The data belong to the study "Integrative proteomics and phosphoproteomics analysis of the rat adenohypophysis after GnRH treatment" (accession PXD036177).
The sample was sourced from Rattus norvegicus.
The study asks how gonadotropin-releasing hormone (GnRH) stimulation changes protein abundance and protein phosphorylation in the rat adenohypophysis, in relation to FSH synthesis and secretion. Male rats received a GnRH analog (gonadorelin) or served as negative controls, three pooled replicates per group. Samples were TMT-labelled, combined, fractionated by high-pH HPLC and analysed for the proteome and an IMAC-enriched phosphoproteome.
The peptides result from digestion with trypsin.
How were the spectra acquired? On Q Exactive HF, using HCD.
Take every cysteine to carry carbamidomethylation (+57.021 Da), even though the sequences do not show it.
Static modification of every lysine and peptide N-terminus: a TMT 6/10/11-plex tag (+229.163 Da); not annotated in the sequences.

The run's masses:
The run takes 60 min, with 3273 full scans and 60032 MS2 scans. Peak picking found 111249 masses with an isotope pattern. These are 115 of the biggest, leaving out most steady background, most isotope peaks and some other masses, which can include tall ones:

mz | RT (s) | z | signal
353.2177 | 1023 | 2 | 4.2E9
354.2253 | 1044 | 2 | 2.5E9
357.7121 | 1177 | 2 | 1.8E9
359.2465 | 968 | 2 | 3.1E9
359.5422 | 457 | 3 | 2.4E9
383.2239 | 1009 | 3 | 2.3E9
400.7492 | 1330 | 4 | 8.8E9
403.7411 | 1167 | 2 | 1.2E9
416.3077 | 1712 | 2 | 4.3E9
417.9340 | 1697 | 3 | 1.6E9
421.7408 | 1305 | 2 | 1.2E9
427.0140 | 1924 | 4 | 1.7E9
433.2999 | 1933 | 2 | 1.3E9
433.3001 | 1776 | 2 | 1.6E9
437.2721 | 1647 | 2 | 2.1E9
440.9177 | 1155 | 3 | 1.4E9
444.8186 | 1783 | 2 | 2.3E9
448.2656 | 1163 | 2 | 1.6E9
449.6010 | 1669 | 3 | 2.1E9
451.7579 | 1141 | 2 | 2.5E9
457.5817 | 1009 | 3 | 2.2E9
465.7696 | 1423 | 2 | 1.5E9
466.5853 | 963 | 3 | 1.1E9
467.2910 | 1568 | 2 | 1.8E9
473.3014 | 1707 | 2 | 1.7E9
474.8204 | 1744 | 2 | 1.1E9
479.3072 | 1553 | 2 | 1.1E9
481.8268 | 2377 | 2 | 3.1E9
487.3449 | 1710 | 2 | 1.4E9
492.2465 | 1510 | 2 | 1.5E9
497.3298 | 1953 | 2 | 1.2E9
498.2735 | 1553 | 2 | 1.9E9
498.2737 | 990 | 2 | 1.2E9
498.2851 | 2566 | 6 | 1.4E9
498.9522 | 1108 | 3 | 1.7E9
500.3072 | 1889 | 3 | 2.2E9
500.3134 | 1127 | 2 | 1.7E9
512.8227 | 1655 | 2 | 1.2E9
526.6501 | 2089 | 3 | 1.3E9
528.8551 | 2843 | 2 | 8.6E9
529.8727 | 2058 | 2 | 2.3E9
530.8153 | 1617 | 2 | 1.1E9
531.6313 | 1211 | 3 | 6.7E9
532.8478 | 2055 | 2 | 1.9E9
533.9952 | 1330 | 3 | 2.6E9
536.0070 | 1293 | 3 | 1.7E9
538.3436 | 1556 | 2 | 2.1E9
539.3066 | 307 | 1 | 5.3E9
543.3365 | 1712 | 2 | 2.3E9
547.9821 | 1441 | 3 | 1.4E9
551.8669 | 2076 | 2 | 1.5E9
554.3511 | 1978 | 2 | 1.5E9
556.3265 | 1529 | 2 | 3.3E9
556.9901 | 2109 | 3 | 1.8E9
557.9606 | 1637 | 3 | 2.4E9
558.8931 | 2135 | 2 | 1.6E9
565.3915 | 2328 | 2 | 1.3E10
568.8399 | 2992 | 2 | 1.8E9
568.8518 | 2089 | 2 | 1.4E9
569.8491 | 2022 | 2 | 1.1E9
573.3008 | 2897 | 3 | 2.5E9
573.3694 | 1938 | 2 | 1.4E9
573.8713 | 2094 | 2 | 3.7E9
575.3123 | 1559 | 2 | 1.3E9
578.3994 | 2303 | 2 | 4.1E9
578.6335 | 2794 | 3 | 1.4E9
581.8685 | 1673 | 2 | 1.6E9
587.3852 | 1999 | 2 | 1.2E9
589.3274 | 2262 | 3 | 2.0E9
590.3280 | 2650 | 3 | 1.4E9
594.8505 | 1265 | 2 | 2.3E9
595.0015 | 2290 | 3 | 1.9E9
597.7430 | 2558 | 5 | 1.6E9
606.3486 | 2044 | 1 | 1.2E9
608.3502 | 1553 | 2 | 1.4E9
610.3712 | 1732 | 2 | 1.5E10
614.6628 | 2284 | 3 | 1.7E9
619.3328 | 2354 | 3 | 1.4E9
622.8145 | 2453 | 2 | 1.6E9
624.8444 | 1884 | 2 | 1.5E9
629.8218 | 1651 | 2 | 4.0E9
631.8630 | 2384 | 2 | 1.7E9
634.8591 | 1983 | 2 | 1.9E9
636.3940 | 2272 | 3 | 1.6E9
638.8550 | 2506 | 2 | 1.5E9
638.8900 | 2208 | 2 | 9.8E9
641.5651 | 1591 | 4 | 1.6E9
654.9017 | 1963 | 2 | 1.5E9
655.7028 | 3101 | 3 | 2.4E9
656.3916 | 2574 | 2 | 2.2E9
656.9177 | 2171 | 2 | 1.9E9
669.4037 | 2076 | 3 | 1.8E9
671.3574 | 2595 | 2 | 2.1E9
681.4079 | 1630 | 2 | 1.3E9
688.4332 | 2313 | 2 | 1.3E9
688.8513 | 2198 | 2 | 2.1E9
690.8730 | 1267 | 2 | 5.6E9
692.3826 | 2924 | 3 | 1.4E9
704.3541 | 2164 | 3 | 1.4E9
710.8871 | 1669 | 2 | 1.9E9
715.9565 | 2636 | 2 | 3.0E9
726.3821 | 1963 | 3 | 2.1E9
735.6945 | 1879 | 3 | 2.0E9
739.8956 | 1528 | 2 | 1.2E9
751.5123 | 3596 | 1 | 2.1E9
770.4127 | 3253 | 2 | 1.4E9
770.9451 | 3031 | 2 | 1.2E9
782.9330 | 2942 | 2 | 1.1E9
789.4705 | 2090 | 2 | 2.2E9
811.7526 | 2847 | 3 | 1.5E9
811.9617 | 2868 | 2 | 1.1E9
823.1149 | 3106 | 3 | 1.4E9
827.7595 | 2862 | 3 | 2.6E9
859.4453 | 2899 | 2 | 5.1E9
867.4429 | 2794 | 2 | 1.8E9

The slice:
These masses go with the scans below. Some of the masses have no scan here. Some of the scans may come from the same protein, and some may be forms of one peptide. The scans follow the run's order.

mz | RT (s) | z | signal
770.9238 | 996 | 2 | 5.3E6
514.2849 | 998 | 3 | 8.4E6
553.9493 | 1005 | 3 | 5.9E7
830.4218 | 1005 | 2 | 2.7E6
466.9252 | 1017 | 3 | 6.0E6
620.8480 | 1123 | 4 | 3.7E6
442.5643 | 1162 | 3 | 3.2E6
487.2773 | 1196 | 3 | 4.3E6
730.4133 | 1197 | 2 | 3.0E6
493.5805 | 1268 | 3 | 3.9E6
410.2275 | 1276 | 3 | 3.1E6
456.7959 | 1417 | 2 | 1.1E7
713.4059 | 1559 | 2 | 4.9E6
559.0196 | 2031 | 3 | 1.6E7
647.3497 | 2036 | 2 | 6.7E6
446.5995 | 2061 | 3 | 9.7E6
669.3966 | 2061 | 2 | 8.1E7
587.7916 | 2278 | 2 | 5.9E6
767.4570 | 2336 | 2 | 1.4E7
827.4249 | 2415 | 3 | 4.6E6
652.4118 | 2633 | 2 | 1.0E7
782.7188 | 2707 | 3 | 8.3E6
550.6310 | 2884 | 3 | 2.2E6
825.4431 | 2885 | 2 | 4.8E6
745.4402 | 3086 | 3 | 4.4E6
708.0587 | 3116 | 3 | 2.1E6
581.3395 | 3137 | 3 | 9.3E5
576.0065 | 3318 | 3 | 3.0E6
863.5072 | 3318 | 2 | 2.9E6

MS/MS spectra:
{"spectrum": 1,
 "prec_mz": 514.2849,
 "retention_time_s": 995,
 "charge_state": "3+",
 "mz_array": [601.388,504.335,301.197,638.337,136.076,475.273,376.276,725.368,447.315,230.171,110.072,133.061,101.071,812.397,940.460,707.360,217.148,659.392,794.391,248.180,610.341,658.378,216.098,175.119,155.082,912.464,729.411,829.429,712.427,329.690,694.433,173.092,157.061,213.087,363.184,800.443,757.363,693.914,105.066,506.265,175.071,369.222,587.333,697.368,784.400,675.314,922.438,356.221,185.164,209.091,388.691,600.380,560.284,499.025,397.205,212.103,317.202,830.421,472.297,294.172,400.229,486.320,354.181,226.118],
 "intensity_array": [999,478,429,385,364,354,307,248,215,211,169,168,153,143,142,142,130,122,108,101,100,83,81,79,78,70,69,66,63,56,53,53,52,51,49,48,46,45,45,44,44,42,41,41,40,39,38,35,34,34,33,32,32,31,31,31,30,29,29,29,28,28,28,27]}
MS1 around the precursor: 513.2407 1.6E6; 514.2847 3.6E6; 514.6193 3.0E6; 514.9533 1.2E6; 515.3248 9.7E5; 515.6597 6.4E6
Matches:
1. STGYSSQPGAK | 99%
Source protein: WASH complex subunit 5 (Washc5, A0A8I6AFP0)
Peak labels:
| m/z | ion |
|---|---|
| 376.276 | y1 |
| 447.315 | y2 |
| 504.335 | y3 |
| 601.388 | y4 |
| 301.197 | y4²⁺ |
| 317.202 | b1 |
| 475.273 | b3 |
| 638.337 | b4 |
| 725.368 | b5 |
| 812.397 | b6 |
| 940.460 | b7 |
| 712.427 | y5-NH3 |
| 400.229 | y6-NH3²⁺ |
| 707.360 | b5-H2O |
| 794.391 | b6-H2O |
| 610.341 | a4 |
| 697.368 | a5 |
| 784.400 | a6 |
| 912.464 | a7 |
| 155.082 | int PG |
| 157.061 | int SS-H2O |
| 175.071 | int SS |
| 216.098 | int SQ |
| 226.118 | int QP |
| 101.071 | immonium Q |
| 136.076 | immonium Y |
| 230.171 | whole tag |

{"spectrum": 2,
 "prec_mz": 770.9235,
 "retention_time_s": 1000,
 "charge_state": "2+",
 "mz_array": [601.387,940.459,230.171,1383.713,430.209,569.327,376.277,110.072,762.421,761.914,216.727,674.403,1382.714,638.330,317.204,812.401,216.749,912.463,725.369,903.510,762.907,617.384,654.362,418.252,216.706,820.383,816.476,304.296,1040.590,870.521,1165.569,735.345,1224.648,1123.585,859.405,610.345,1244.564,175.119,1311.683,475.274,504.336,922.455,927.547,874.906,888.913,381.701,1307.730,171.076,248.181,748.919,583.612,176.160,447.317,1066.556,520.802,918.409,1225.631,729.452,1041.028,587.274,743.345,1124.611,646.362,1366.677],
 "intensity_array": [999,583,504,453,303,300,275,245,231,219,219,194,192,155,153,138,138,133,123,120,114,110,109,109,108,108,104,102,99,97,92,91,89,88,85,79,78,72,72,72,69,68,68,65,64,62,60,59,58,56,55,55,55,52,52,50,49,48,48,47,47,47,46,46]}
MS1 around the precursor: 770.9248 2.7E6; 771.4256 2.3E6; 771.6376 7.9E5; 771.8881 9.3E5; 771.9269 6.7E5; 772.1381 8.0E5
Same neutral mass as scan 1, at another charge and at about the same time. Shared peaks include scan 1's b4, b5, b6, b7, y1, y2, y3 and y4.
Matches:
1. STGYSSQPGAK | 99%
Source protein: WASH complex subunit 5 (Washc5, A0A8I6AFP0)
Peak labels:
| m/z | ion |
|---|---|
| 376.277 | y1 |
| 447.317 | y2 |
| 504.336 | y3 |
| 601.387 | y4 |
| 729.452 | y5 |
| 816.476 | y6 |
| 903.510 | y7 |
| 1123.585 | y9 |
| 1224.648 | y10 |
| 317.204 | b1 |
| 418.252 | b2 |
| 475.274 | b3 |
| 638.330 | b4 |
| 725.369 | b5 |
| 812.401 | b6 |
| 940.459 | b7 |
| 1165.569 | b10 |
| 922.455 | b7-H2O |
| 610.345 | a4 |
| 912.463 | a7 |
| 761.914 | p-H2O²⁺ |
| 762.421 | p-NH3²⁺ |
| 230.171 | whole tag |

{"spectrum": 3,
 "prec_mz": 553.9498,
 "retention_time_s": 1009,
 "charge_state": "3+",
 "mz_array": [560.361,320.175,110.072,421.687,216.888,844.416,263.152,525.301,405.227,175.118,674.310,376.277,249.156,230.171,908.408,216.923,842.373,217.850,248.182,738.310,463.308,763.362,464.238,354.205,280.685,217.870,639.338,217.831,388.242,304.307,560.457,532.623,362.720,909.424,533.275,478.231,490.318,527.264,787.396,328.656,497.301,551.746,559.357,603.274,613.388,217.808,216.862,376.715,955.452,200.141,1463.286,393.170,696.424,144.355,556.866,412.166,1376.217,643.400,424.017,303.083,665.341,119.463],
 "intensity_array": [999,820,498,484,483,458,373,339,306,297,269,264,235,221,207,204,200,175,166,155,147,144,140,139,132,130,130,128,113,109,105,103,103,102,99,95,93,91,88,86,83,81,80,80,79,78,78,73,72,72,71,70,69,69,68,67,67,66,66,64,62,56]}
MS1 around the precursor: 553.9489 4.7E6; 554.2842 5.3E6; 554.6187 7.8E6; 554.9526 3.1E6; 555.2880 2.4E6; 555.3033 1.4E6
Matches:
1. ASHNIGIAM(+15.99)DTER | 99%
Source protein: Dihydrolipoamide acetyltransferase component of pyruvate dehydrogenase complex (Dbt, F7EMY8)
Peak labels:
| m/z | ion |
|---|---|
| 175.118 | y1 |
| 738.310 | y6 |
| 908.408 | y8 |
| 388.242 | b2 |
| 525.301 | b3 |
| 263.152 | b3²⁺ |
| 639.338 | b4 |
| 320.175 | b4²⁺ |
| 376.715 | b5²⁺ |
| 405.227 | b6²⁺ |
| 603.274 | y5-CH4SO |
| 674.310 | y6-CH4SO |
| 787.396 | y7-CH4SO |
| 844.416 | y8-CH4SO |
| 497.301 | a3 |
| 110.072 | immonium H |
| 230.171 | whole tag |

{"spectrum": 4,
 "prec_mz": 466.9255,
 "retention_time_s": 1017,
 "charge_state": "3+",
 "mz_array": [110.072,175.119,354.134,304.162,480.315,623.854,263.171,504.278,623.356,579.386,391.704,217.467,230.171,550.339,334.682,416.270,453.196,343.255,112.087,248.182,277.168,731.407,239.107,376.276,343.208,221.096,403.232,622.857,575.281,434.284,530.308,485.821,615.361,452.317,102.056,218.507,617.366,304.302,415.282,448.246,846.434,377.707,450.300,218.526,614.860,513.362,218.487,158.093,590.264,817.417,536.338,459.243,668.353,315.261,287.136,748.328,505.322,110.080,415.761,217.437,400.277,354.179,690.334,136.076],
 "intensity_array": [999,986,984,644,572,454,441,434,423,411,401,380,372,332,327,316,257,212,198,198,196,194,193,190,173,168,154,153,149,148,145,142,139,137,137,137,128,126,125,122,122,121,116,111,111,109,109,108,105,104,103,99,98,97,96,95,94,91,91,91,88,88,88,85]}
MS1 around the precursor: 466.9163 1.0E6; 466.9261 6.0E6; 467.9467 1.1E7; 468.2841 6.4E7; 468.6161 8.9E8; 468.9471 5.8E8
Matches:
1. VSHDNLTVER | 99%
Source protein: E3 ubiquitin-protein ligase Midline-1 (Mid1, P82458)
Peak labels:
| m/z | ion |
|---|---|
| 175.119 | y1 |
| 304.162 | y2 |
| 403.232 | y3 |
| 504.278 | y4 |
| 617.366 | y5 |
| 731.407 | y6 |
| 846.434 | y7 |
| 416.270 | b2 |
| 277.168 | b3²⁺ |
| 668.353 | b4 |
| 334.682 | b4²⁺ |
| 391.704 | b5²⁺ |
| 448.246 | b6²⁺ |
| 158.093 | y1-NH3 |
| 287.136 | y2-NH3 |
| 102.056 | immonium E |
| 110.072 | immonium H |
| 112.087 | immonium R-NH3 |
| 230.171 | whole tag |

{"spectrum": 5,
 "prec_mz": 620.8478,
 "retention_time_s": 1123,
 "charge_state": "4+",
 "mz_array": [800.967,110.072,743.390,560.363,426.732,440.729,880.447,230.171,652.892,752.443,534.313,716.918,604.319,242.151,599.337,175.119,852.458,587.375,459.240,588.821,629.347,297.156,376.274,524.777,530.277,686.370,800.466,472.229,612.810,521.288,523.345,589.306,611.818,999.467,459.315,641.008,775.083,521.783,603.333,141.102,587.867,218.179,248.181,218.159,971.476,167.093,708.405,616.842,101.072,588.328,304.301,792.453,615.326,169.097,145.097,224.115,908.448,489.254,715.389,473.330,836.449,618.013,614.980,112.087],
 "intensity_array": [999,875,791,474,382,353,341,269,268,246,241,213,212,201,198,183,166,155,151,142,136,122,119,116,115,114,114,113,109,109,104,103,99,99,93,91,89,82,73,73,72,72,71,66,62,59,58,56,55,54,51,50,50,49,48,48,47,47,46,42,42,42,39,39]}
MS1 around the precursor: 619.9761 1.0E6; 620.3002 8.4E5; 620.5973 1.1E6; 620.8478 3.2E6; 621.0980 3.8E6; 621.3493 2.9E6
Matches:
1. NDAVGGHPAQMQQKPSK | 99%
Source protein: Consortin, connexin sorting protein (Cnst, A0A8I5ZKG8)
Peak labels:
| m/z | ion |
|---|---|
| 376.274 | y1 |
| 560.363 | y3 |
| 459.315 | y4²⁺ |
| 523.345 | y5²⁺ |
| 587.375 | y6²⁺ |
| 652.892 | y7²⁺ |
| 716.918 | y8²⁺ |
| 752.443 | y9²⁺ |
| 800.967 | y10²⁺ |
| 534.313 | y10³⁺ |
| 618.013 | y13³⁺ |
| 459.240 | b2 |
| 530.277 | b3 |
| 629.347 | b4 |
| 686.370 | b5 |
| 743.390 | b6 |
| 880.447 | b7 |
| 440.729 | b7²⁺ |
| 489.254 | b8²⁺ |
| 524.777 | b9²⁺ |
| 641.008 | b14³⁺ |
| 708.405 | y8-NH3²⁺ |
| 792.453 | y10-NH3²⁺ |
| 715.389 | a6 |
| 852.458 | a7 |
| 141.102 | int PA-CO |
| 169.097 | int PA |
| 297.156 | int PAQ |
| 101.072 | immonium Q |
| 110.072 | immonium H |
| 230.171 | whole tag |

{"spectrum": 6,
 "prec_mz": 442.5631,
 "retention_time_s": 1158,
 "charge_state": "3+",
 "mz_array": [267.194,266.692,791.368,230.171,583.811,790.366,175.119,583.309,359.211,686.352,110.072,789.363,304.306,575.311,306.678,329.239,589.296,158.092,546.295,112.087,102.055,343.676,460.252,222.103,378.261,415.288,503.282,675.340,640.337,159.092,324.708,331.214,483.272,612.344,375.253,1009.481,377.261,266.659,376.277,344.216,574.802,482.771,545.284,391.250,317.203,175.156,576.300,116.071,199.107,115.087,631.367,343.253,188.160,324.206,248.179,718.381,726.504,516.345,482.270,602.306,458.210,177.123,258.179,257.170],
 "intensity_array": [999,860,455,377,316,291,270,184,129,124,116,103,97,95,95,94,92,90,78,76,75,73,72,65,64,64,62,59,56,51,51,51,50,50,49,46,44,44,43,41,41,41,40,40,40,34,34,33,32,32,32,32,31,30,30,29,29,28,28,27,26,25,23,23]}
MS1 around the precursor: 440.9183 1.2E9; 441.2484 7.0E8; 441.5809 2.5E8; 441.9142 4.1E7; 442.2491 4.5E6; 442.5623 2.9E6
Matches:
1. SWHPEEGVR | 90%
Source protein: Microtubule-associated protein 9 (Map9, D3ZAG3)
Peak labels:
| m/z | ion |
|---|---|
| 175.119 | y1 |
| 331.214 | y3 |
| 460.252 | y4 |
| 589.296 | y5 |
| 686.352 | y6 |
| 343.676 | y6²⁺ |
| 1009.481 | y8 |
| 317.203 | b1 |
| 503.282 | b2 |
| 640.337 | b3 |
| 158.092 | y1-NH3 |
| 612.344 | a3 |
| 102.055 | immonium E |
| 110.072 | immonium H |
| 112.087 | immonium R-NH3 |
| 159.092 | immonium W |
| 230.171 | whole tag |

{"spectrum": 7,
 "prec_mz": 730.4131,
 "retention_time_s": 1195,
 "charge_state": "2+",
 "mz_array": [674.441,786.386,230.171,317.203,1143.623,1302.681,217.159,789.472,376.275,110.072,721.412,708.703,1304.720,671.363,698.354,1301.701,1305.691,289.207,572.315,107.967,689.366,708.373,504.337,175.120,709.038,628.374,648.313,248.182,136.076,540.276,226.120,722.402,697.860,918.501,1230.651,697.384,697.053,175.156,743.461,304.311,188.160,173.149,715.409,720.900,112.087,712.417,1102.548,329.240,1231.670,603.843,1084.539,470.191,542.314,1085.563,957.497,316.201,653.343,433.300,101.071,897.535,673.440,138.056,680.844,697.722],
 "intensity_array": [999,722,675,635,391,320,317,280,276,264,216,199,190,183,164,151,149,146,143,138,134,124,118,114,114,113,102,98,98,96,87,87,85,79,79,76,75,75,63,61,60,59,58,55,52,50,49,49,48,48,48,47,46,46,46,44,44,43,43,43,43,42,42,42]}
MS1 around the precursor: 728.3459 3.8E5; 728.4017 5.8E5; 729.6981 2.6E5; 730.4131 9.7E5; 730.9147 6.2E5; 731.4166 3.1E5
Matches:
1. SPQEN(+0.98)GIQK | 99%
Source protein: Oxysterol-binding protein (Osbpl2, A6KMB6)
Peak labels:
| m/z | ion |
|---|---|
| 376.275 | y1 |
| 504.337 | y2 |
| 674.441 | y4 |
| 789.472 | y5 |
| 918.501 | y6 |
| 1143.623 | y8 |
| 572.315 | y8²⁺ |
| 317.203 | b1 |
| 542.314 | b3 |
| 671.363 | b4 |
| 786.386 | b5 |
| 1084.539 | b8 |
| 653.343 | b4-H2O |
| 289.207 | a1 |
| 721.412 | p-H2O²⁺ |
| 226.120 | int PQ |
| 470.191 | int PQEN(+0.98) |
| 101.071 | immonium Q |
| 230.171 | whole tag |

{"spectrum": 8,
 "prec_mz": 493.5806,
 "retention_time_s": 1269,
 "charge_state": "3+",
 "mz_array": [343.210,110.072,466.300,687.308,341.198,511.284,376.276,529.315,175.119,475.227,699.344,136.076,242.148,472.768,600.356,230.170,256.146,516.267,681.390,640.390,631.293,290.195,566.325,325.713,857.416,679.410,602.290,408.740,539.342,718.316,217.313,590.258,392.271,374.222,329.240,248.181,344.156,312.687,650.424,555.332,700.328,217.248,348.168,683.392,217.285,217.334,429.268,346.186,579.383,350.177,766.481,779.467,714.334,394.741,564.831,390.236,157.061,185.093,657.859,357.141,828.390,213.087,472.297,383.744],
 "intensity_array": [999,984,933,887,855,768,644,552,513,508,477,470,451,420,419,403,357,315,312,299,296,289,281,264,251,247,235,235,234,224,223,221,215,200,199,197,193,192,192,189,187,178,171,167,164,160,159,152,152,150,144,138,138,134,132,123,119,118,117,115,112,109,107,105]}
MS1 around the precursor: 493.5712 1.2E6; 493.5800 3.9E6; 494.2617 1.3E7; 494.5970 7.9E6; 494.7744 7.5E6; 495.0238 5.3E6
Matches:
1. ELGATM(+15.99)DGFHR | 99%
Source protein: WASH complex subunit 5 (Washc5, A0A8I6AFP0)
Peak labels:
| m/z | ion |
|---|---|
| 175.119 | y1 |
| 516.267 | y4 |
| 631.293 | y5 |
| 472.297 | b2 |
| 529.315 | b3 |
| 600.356 | b4 |
| 714.334 | y6-CH4SO |
| 683.392 | b5-H2O |
| 110.072 | immonium H |
| 230.170 | whole tag |
Another precursor seems to contribute: SGHLGLPDEGNR (3+), giving y3 346.186, b2 374.222, y4 475.227, b3 511.284, b5 681.390, y6 687.308, y8 857.416

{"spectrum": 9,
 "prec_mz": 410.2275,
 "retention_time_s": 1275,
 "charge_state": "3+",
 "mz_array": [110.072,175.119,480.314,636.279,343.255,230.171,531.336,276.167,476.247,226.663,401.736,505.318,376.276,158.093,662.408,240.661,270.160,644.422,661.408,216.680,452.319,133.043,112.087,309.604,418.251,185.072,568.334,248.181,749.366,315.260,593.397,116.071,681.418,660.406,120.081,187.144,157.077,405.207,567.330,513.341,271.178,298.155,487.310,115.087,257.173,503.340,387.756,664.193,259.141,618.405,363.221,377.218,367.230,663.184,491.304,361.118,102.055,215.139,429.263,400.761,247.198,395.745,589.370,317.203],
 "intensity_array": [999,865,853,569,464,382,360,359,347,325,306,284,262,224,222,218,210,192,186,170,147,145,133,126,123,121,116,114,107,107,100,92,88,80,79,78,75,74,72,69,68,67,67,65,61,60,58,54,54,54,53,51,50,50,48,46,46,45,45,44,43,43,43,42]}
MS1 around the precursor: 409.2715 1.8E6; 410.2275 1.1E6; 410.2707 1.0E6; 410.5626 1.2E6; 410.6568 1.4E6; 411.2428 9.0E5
Matches:
1. LHLCAETR | 99%
Source protein: Pleckstrin homology domain-containing family B member 1 (Plekhb1, Q9WU68)
Peak labels:
| m/z | ion |
|---|---|
| 175.119 | y1 |
| 276.167 | y2 |
| 405.207 | y3 |
| 476.247 | y4 |
| 636.279 | y5 |
| 749.366 | y6 |
| 343.255 | b1 |
| 480.314 | b2 |
| 240.661 | b2²⁺ |
| 593.397 | b3 |
| 377.218 | b4²⁺ |
| 158.093 | y1-NH3 |
| 259.141 | y2-NH3 |
| 315.260 | a1 |
| 452.319 | a2 |
| 361.118 | int CAE |
| 102.055 | immonium E |
| 110.072 | immonium H |
| 112.087 | immonium R-NH3 |
| 133.043 | immonium C(cam) |
| 230.171 | whole tag |

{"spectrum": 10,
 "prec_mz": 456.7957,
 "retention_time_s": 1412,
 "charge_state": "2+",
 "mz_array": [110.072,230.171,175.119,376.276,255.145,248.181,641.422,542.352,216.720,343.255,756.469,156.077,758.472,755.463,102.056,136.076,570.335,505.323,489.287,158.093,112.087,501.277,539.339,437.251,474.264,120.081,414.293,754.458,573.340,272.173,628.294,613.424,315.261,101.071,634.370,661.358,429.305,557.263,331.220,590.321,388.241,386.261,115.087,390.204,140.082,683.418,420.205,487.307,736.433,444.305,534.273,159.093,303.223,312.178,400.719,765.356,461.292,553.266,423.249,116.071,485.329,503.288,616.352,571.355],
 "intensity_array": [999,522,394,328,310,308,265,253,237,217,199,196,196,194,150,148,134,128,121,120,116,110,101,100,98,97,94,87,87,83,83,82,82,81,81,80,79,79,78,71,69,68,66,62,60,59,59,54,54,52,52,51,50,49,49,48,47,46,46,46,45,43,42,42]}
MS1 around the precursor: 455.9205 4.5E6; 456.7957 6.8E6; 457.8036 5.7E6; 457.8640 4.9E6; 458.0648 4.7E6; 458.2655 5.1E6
Matches:
1. LAAGVPR | 99%
Source protein: Transforming growth factor beta receptor type 3 (Tgfbr3, P26342)
Peak labels:
| m/z | ion |
|---|---|
| 175.119 | y1 |
| 272.173 | y2 |
| 570.335 | y6 |
| 343.255 | b1 |
| 414.293 | b2 |
| 485.329 | b3 |
| 542.352 | b4 |
| 641.422 | b5 |
| 158.093 | y1-NH3 |
| 255.145 | y2-NH3 |
| 315.261 | a1 |
| 613.424 | a5 |
| 112.087 | immonium R-NH3 |
| 230.171 | whole tag |

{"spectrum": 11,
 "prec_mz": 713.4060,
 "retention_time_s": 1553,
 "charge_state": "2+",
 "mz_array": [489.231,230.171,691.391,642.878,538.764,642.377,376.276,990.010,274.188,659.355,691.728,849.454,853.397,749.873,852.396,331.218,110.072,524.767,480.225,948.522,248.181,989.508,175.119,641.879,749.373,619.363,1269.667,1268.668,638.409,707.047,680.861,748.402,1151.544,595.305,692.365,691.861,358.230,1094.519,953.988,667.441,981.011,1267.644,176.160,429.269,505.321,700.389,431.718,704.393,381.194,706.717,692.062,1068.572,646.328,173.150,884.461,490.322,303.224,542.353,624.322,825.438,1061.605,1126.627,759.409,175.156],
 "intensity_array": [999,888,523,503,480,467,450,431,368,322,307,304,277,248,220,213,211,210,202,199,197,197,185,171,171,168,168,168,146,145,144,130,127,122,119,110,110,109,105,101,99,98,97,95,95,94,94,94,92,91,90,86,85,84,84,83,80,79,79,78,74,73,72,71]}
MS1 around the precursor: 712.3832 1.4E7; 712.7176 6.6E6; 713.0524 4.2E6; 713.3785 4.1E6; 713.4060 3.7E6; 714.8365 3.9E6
Matches:
1. QAISEYEK | 90%
Source protein: Microtubule-associated protein 9 (Map9, D3ZAG3)
Peak labels:
| m/z | ion |
|---|---|
| 376.276 | y1 |
| 505.321 | y2 |
| 884.461 | y5 |
| 1068.572 | y7 |
| 358.230 | b1 |
| 429.269 | b2 |
| 542.353 | b3 |
| 230.171 | whole tag |

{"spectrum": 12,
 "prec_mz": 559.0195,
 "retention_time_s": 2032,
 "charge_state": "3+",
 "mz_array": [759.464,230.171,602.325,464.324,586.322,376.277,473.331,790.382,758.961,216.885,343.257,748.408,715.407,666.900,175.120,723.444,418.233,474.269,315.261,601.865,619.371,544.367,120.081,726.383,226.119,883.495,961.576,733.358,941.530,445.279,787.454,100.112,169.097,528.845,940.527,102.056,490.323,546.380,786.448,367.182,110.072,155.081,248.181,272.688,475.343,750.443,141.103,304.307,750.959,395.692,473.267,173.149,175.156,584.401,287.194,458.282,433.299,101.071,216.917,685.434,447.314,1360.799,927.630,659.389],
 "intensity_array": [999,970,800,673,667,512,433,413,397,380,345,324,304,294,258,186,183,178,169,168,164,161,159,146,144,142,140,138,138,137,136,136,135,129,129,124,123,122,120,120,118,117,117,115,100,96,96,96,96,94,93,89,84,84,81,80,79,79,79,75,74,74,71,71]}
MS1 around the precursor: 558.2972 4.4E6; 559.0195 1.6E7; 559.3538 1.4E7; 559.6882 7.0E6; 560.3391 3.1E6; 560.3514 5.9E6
Matches:
1. LFEEPKPK | 99%
Source protein: FERM, ARHGEF and pleckstrin domain-containing protein 1 (Farp1, F1LYQ8)
Peak labels:
| m/z | ion |
|---|---|
| 376.277 | y1 |
| 473.331 | y2 |
| 464.324 | y4²⁺ |
| 528.845 | y5²⁺ |
| 666.900 | y7²⁺ |
| 343.257 | b1 |
| 490.323 | b2 |
| 619.371 | b3 |
| 748.408 | b4 |
| 601.865 | b6²⁺ |
| 315.261 | a1 |
| 102.056 | immonium E |
| 120.081 | immonium F |
| 230.171 | whole tag |

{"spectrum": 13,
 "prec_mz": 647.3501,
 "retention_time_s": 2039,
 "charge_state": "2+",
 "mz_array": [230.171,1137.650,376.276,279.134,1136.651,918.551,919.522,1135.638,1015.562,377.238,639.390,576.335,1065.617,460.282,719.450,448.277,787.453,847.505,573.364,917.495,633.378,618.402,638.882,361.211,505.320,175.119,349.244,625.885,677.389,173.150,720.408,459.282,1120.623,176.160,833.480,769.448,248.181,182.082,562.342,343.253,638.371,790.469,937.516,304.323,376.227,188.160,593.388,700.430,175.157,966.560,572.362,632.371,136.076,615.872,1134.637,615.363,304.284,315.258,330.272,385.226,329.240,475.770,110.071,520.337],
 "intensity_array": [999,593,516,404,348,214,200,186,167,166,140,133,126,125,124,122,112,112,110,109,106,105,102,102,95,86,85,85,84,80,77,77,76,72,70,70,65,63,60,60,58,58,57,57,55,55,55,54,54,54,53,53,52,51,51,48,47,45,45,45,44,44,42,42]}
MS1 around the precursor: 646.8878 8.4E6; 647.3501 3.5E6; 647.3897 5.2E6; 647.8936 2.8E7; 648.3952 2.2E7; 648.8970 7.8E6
Matches:
1. TQIQSVEPY | 75%
Source protein: Signal transducer and activator of transcription 3 (Stat3, P52631), if the peptide is right
Peak labels:
| m/z | ion |
|---|---|
| 182.082 | y1 |
| 279.134 | y2 |
| 459.282 | b2 |
| 572.362 | b3 |
| 700.430 | b4 |
| 787.453 | b5 |
| 1015.562 | b7 |
| 769.448 | b5-H2O |
| 136.076 | immonium Y |
| 230.171 | whole tag |

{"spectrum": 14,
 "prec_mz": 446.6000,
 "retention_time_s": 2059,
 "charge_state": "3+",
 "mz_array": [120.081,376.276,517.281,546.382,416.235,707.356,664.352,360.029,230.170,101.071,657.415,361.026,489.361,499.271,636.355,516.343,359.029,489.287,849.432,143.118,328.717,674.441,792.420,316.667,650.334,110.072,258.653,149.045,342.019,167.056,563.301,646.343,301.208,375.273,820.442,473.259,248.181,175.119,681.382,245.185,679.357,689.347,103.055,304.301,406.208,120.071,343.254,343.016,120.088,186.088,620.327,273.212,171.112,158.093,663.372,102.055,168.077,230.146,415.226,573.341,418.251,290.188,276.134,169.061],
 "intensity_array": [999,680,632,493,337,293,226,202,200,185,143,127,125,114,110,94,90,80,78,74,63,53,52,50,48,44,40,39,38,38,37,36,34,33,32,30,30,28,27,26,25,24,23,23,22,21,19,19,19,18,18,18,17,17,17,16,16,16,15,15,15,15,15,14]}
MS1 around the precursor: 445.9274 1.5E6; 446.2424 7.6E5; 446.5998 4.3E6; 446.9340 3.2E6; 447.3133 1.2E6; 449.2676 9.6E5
Matches:
1. ADTFQGLK | 99%
Source protein: Prolargin (Prelp, Q9EQP5)
Peak labels:
| m/z | ion |
|---|---|
| 376.276 | y1 |
| 489.361 | y2 |
| 245.185 | y2²⁺ |
| 546.382 | y3 |
| 674.441 | y4 |
| 301.208 | b1 |
| 416.235 | b2 |
| 517.281 | b3 |
| 664.352 | b4 |
| 849.432 | b6 |
| 657.415 | y4-NH3 |
| 499.271 | b3-H2O |
| 646.343 | b4-H2O |
| 273.212 | a1 |
| 489.287 | a3 |
| 636.355 | a4 |
| 143.118 | int GL-CO |
| 158.093 | int QG-CO |
| 171.112 | int GL |
| 186.088 | int QG |
| 276.134 | int FQ |
| 101.071 | immonium Q |
| 120.081 | immonium F |
| 230.170 | whole tag |

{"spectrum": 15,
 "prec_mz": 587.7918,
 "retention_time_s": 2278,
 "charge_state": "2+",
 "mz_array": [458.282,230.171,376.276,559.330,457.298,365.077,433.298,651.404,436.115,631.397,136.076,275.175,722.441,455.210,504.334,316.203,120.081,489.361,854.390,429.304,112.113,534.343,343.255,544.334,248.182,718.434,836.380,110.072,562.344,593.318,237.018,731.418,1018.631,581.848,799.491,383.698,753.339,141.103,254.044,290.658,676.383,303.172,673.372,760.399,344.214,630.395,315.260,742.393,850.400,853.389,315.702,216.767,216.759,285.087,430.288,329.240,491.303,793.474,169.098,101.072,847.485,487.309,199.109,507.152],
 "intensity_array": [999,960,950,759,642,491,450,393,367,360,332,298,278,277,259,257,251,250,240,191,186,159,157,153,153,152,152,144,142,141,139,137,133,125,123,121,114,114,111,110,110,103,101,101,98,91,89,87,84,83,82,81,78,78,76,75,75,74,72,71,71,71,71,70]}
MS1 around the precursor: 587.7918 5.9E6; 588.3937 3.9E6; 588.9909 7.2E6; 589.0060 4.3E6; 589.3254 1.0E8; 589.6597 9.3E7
Matches: no confident match

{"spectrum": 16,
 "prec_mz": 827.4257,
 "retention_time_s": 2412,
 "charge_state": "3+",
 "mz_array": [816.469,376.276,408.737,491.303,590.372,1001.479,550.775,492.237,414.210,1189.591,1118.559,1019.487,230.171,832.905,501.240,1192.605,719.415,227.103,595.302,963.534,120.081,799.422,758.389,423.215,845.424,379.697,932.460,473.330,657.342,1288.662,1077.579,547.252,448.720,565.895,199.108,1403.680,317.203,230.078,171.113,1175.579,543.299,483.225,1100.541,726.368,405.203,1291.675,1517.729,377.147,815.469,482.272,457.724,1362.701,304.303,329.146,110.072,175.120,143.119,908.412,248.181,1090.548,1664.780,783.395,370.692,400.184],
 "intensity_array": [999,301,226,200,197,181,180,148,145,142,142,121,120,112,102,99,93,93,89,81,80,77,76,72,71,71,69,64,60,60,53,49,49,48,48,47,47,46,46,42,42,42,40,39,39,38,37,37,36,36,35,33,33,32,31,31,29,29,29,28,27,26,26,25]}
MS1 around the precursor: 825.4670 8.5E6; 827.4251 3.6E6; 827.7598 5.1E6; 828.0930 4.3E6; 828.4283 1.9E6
Matches:
1. SPENTSSSVAVDNFPEVDK | 99%
Source protein: Ccdc186 (Ccdc186, A0ABZ3NNW6)
Peak labels:
| m/z | ion |
|---|---|
| 376.276 | y1 |
| 491.303 | y2 |
| 590.372 | y3 |
| 719.415 | y4 |
| 816.469 | y5 |
| 408.737 | y5²⁺ |
| 963.534 | y6 |
| 482.272 | y6²⁺ |
| 1077.579 | y7 |
| 1192.605 | y8 |
| 1291.675 | y9 |
| 1362.701 | y10 |
| 317.203 | b1 |
| 543.299 | b3 |
| 657.342 | b4 |
| 758.389 | b5 |
| 845.424 | b6 |
| 932.460 | b7 |
| 1019.487 | b8 |
| 1118.559 | b9 |
| 1189.591 | b10 |
| 1288.662 | b11 |
| 1403.680 | b12 |
| 1517.729 | b13 |
| 1175.579 | y8-NH3 |
| 1001.479 | b8-H2O |
| 1100.541 | b9-H2O |
| 143.119 | int VA-CO |
| 171.113 | int VA |
| 199.108 | int PE-CO |
| 227.103 | int PE |
| 230.078 | int DN |
| 329.146 | int VDN |
| 377.147 | int DNF |
| 400.184 | int AVDN |
| 120.081 | immonium F |
| 230.171 | whole tag |

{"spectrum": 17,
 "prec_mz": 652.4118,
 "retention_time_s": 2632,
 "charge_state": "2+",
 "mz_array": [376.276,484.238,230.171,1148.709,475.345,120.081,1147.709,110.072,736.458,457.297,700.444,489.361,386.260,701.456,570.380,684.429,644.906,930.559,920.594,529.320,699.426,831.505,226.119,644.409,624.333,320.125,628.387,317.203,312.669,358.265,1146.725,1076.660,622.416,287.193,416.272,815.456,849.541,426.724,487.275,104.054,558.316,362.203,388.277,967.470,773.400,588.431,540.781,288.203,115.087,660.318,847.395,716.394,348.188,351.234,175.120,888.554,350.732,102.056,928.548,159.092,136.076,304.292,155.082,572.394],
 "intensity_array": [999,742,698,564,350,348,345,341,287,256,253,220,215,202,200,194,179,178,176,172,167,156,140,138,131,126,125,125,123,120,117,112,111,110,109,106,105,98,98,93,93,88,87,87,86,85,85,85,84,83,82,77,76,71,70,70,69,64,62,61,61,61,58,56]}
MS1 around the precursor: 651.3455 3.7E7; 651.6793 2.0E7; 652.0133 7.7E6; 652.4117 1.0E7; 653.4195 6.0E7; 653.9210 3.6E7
Matches:
1. SVNWVIK | 98%
Source protein: Transforming growth factor beta receptor type 3 (Tgfbr3, P26342)
Peak labels:
| m/z | ion |
|---|---|
| 376.276 | y1 |
| 489.361 | y2 |
| 588.431 | y3 |
| 888.554 | y5 |
| 317.203 | b1 |
| 416.272 | b2 |
| 716.394 | b4 |
| 815.456 | b5 |
| 928.548 | b6 |
| 358.265 | y1-H2O |
| 388.277 | a2 |
| 159.092 | immonium W |
| 230.171 | whole tag |

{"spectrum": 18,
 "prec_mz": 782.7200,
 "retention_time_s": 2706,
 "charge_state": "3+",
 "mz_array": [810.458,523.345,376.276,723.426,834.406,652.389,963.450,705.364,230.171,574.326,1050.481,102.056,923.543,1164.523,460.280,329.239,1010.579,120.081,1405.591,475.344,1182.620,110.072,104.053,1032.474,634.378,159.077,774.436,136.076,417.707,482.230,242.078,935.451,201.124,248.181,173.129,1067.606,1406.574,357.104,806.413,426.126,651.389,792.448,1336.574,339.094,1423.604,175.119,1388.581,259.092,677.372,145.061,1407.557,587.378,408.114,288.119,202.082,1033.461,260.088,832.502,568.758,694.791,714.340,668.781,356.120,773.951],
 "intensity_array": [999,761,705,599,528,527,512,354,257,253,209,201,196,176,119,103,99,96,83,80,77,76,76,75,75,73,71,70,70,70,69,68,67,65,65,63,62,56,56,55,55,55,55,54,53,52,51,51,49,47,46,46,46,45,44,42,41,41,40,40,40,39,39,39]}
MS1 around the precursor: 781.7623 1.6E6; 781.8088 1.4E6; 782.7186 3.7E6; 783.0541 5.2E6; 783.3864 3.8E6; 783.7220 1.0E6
Matches:
1. VMNMEESNN(+0.98)GSLSAEFK | 98%
Source protein: Signal transducer and activator of transcription 3 (Stat3, P52631)
Peak labels:
| m/z | ion |
|---|---|
| 376.276 | y1 |
| 523.345 | y2 |
| 652.389 | y3 |
| 723.426 | y4 |
| 810.458 | y5 |
| 923.543 | y6 |
| 1010.579 | y7 |
| 1182.620 | y9 |
| 329.239 | b1 |
| 460.280 | b2 |
| 574.326 | b3 |
| 705.364 | b4 |
| 834.406 | b5 |
| 963.450 | b6 |
| 1050.481 | b7 |
| 1164.523 | b8 |
| 1336.574 | b10 |
| 1423.604 | b11 |
| 634.378 | y3-H2O |
| 792.448 | y5-H2O |
| 1032.474 | b7-H2O |
| 1033.461 | b7-NH3 |
| 1405.591 | b11-H2O |
| 1406.574 | b11-NH3 |
| 677.372 | a4 |
| 806.413 | a5 |
| 935.451 | a6 |
| 145.061 | int GS |
| 159.077 | int SA |
| 173.129 | int SL-CO |
| 201.124 | int SL |
| 202.082 | int SN |
| 242.078 | int N(+0.98)GS-H2O |
| 259.092 | int EE |
| 260.088 | int N(+0.98)GS |
| 288.119 | int SAE |
| 102.056 | immonium E |
| 104.053 | immonium M |
| 120.081 | immonium F |
| 230.171 | whole tag |

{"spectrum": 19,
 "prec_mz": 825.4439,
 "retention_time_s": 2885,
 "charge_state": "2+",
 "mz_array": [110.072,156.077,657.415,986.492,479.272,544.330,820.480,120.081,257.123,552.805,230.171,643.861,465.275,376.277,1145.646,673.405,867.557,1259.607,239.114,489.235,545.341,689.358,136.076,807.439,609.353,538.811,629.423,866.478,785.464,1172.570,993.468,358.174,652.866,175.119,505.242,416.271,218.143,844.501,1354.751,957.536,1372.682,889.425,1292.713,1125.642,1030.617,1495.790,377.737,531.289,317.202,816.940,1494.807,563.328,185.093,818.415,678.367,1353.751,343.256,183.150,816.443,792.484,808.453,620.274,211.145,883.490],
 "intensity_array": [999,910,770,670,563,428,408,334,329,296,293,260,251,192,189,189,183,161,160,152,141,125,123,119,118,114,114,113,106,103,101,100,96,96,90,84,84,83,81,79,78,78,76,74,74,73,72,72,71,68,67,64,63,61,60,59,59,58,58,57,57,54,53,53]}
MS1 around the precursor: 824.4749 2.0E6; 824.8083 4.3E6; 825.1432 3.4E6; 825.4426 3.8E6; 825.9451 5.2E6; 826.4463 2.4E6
Matches:
1. SVQIPIYDFTTH | 99%
Source protein: Uridine-cytidine kinase (Uckl1, A0A8I6GA89)
Peak labels:
| m/z | ion |
|---|---|
| 156.077 | y1 |
| 257.123 | y2 |
| 358.174 | y3 |
| 505.242 | y4 |
| 620.274 | y5 |
| 993.468 | y8 |
| 317.202 | b1 |
| 416.271 | b2 |
| 544.330 | b3 |
| 657.415 | b4 |
| 867.557 | b6 |
| 1030.617 | b7 |
| 1145.646 | b8 |
| 1292.713 | b9 |
| 1494.807 | b11 |
| 239.114 | y2-H2O |
| 629.423 | a4 |
| 816.443 | p-H2O²⁺ |
| 816.940 | p-NH3²⁺ |
| 183.150 | int IP-CO |
| 211.145 | int IP |
| 489.235 | int PIYD |
| 110.072 | immonium H |
| 120.081 | immonium F |
| 136.076 | immonium Y |
| 230.171 | whole tag |

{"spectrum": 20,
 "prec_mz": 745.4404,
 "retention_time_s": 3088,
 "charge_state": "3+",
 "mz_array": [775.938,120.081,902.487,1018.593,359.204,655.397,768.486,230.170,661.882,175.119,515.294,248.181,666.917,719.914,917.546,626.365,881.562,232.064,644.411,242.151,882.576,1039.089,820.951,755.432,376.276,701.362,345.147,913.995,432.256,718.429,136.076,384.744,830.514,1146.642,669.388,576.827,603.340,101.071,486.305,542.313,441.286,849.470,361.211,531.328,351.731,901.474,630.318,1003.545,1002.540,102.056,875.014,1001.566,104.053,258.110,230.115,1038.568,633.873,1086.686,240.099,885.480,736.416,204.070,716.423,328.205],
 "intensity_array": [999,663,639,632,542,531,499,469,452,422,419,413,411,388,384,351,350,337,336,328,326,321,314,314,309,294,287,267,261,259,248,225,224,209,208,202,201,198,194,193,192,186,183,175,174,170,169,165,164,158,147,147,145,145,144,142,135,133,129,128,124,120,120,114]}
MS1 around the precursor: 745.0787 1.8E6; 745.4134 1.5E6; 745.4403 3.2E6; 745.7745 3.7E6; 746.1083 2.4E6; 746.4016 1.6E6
Matches:
1. MIELADVFSGVKPLTR | 99%
Source protein: WASH complex subunit 5 (Washc5, A0A8I6AFP0)
Peak labels:
| m/z | ion |
|---|---|
| 175.119 | y1 |
| 486.305 | y4 |
| 1086.686 | y8 |
| 666.917 | y10²⁺ |
| 361.211 | b1 |
| 603.340 | b3 |
| 716.423 | b4 |
| 902.487 | b6 |
| 1001.566 | b7 |
| 875.014 | b12²⁺ |
| 102.056 | immonium E |
| 104.053 | immonium M |
| 120.081 | immonium F |
| 230.170 | whole tag |

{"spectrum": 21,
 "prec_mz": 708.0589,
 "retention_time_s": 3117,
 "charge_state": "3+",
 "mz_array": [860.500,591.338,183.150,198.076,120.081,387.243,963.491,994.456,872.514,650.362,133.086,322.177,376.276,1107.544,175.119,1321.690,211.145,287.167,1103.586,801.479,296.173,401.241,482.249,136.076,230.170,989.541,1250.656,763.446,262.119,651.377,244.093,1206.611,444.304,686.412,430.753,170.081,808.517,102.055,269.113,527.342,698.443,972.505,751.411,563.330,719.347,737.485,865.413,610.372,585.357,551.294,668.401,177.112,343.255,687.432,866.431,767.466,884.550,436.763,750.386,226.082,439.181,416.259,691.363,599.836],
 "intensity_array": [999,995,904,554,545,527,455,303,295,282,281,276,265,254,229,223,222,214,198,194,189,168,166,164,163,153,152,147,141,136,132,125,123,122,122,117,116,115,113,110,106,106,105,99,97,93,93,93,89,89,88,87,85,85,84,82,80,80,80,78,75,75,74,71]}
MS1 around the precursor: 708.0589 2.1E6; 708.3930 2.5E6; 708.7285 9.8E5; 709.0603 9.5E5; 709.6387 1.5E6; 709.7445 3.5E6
Matches:
1. ITM(+15.99)PIAFNEPLSFLQR | 99%
Source protein: Oxysterol-binding protein (Osbpl2, A6KMB6)
Peak labels:
| m/z | ion |
|---|---|
| 175.119 | y1 |
| 416.259 | y3 |
| 563.330 | y4 |
| 650.362 | y5 |
| 763.446 | y6 |
| 860.500 | y7 |
| 430.753 | y7²⁺ |
| 989.541 | y8 |
| 1103.586 | y9 |
| 1250.656 | y10 |
| 1321.690 | y11 |
| 343.255 | b1 |
| 444.304 | b2 |
| 591.338 | b3 |
| 801.479 | b5 |
| 872.514 | b6 |
| 527.342 | b3-CH4SO |
| 808.517 | b6-CH4SO |
| 102.055 | immonium E |
| 120.081 | immonium F |
| 230.170 | whole tag |

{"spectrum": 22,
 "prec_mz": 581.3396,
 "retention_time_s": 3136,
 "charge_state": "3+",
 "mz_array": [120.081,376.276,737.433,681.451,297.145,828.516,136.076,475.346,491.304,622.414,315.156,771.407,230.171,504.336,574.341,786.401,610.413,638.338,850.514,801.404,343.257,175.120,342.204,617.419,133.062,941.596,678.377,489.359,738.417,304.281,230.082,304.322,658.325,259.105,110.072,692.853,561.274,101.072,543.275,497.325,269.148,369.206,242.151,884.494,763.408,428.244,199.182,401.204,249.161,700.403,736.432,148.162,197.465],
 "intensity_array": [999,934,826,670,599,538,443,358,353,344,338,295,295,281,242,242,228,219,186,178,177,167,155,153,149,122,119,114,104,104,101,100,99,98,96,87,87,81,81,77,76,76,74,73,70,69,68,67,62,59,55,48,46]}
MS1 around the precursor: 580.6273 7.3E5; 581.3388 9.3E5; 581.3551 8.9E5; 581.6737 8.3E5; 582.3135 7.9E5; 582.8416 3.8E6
Matches:
1. LPGLAFLYM(+15.99)DK | 99%
Source protein: Prolargin (Prelp, Q9EQP5)
Peak labels:
| m/z | ion |
|---|---|
| 376.276 | y1 |
| 491.304 | y2 |
| 638.338 | y3 |
| 801.404 | y4 |
| 401.204 | y4²⁺ |
| 343.257 | b1 |
| 497.325 | b3 |
| 610.413 | b4 |
| 681.451 | b5 |
| 828.516 | b6 |
| 941.596 | b7 |
| 574.341 | y3-CH4SO |
| 369.206 | y4-CH4SO²⁺ |
| 242.151 | int GLA |
| 120.081 | immonium F |
| 136.076 | immonium Y |
| 230.171 | whole tag |
Another precursor seems to contribute: TDDPLLQLLQK (3+), giving y2 504.336, b3 561.274, y3 617.419, b4 658.325, b5 771.407, b6 884.494

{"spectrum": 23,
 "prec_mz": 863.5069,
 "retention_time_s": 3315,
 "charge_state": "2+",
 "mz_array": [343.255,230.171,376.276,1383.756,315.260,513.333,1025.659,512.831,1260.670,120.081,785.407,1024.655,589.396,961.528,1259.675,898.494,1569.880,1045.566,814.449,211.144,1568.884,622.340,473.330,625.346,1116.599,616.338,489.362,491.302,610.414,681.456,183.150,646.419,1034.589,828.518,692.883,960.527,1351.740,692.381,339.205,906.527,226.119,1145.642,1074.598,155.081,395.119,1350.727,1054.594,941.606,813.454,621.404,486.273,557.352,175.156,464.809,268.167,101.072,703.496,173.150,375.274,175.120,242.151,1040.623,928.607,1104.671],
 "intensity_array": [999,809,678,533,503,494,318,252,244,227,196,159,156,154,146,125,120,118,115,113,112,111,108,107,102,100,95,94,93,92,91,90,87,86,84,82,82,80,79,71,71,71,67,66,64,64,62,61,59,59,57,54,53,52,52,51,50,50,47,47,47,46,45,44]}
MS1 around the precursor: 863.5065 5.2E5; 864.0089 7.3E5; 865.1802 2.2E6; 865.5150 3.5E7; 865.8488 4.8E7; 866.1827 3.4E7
Against scan 22, the neutral mass is about 16.00 Da lighter. The peaks in common include scan 22's b1, b4, b5, b6, b7, y1 and y2. Shifted by that mass: scan 22's y3 to 622.340, y4 to 785.407.
Matches:
1. LPGLAFLYMDK | 99%
Source protein: Prolargin (Prelp, Q9EQP5)
Peak labels:
| m/z | ion |
|---|---|
| 376.276 | y1 |
| 491.302 | y2 |
| 622.340 | y3 |
| 785.407 | y4 |
| 898.494 | y5 |
| 1045.566 | y6 |
| 1116.599 | y7 |
| 1383.756 | y10 |
| 692.381 | y10²⁺ |
| 343.255 | b1 |
| 610.414 | b4 |
| 681.456 | b5 |
| 828.518 | b6 |
| 941.606 | b7 |
| 1104.671 | b8 |
| 1350.727 | b10 |
| 315.260 | a1 |
| 155.081 | int PG |
| 242.151 | int GLA |
| 268.167 | int PGL |
| 339.205 | int PGLA |
| 486.273 | int PGLAF |
| 120.081 | immonium F |
| 230.171 | whole tag |
| 692.883 | y10²⁺ 13C |
| 1351.740 | b10 13C |

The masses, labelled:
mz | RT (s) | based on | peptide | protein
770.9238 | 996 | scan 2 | STGYSSQPGAK | Washc5
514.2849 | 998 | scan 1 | STGYSSQPGAK | Washc5
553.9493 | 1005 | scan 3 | ASHNIGIAM(+15.99)DTER | Dbt
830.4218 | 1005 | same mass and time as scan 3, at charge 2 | ASHNIGIAM(+15.99)DTER | Dbt
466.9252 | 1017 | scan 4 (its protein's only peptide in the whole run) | VSHDNLTVER | Mid1 (rests on one peptide)
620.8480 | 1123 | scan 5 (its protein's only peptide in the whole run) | NDAVGGHPAQMQQKPSK | Cnst (rests on one peptide)
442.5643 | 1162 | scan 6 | SWHPEEGVR | Map9
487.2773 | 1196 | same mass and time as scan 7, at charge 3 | SPQEN(+0.98)GIQK | Osbpl2
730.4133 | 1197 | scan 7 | SPQEN(+0.98)GIQK | Osbpl2
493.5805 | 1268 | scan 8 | ELGATM(+15.99)DGFHR | Washc5
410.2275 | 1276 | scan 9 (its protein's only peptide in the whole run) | LHLCAETR | Plekhb1 (rests on one peptide)
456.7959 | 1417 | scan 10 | LAAGVPR | Tgfbr3
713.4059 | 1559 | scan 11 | QAISEYEK | Map9
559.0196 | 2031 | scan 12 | LFEEPKPK | Farp1
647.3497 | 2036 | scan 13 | TQIQSVEPY (uncertain) | Stat3, if the peptide is right
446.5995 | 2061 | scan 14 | ADTFQGLK | Prelp
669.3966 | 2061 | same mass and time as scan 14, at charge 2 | ADTFQGLK | Prelp
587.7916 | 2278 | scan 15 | unassigned | -
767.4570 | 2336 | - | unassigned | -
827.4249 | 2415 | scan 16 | SPENTSSSVAVDNFPEVDK | Ccdc186
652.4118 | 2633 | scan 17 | SVNWVIK | Tgfbr3
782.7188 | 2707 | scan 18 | VMNMEESNN(+0.98)GSLSAEFK | Stat3
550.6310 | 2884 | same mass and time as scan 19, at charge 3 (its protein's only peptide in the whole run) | SVQIPIYDFTTH | Uckl1 (rests on one peptide)
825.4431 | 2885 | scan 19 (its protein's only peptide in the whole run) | SVQIPIYDFTTH | Uckl1 (rests on one peptide)
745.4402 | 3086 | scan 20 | MIELADVFSGVKPLTR | Washc5
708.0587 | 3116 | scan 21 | ITM(+15.99)PIAFNEPLSFLQR | Osbpl2
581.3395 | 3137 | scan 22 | LPGLAFLYM(+15.99)DK | Prelp
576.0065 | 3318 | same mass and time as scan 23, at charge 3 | LPGLAFLYMDK | Prelp
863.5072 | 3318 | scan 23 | LPGLAFLYMDK | Prelp

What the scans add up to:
- Scans 1, 2, 8 and 20: 3 peptides of WASH complex subunit 5 (Washc5, A0A8I6AFP0). These scans cover residues 192-202, 450-465 and 743-753 of its 1161 residues.
- Scans 6 and 11: 2 peptides of Microtubule-associated protein 9 (Map9, D3ZAG3). These scans cover residues 187-195 and 597-604 of its 646 residues.
- Scans 7 and 21: 2 peptides of Oxysterol-binding protein (Osbpl2, A6KMB6). These scans cover residues 50-58 and 90-105 of its 483 residues.
- Scans 10 and 17: 2 peptides of Transforming growth factor beta receptor type 3 (Tgfbr3, P26342). These scans cover residues 122-128 and 281-287 of its 853 residues.
- Scans 14, 22 and 23: 2 peptides of Prolargin (Prelp, Q9EQP5). These scans cover residues 144-154 and 209-216 of its 377 residues.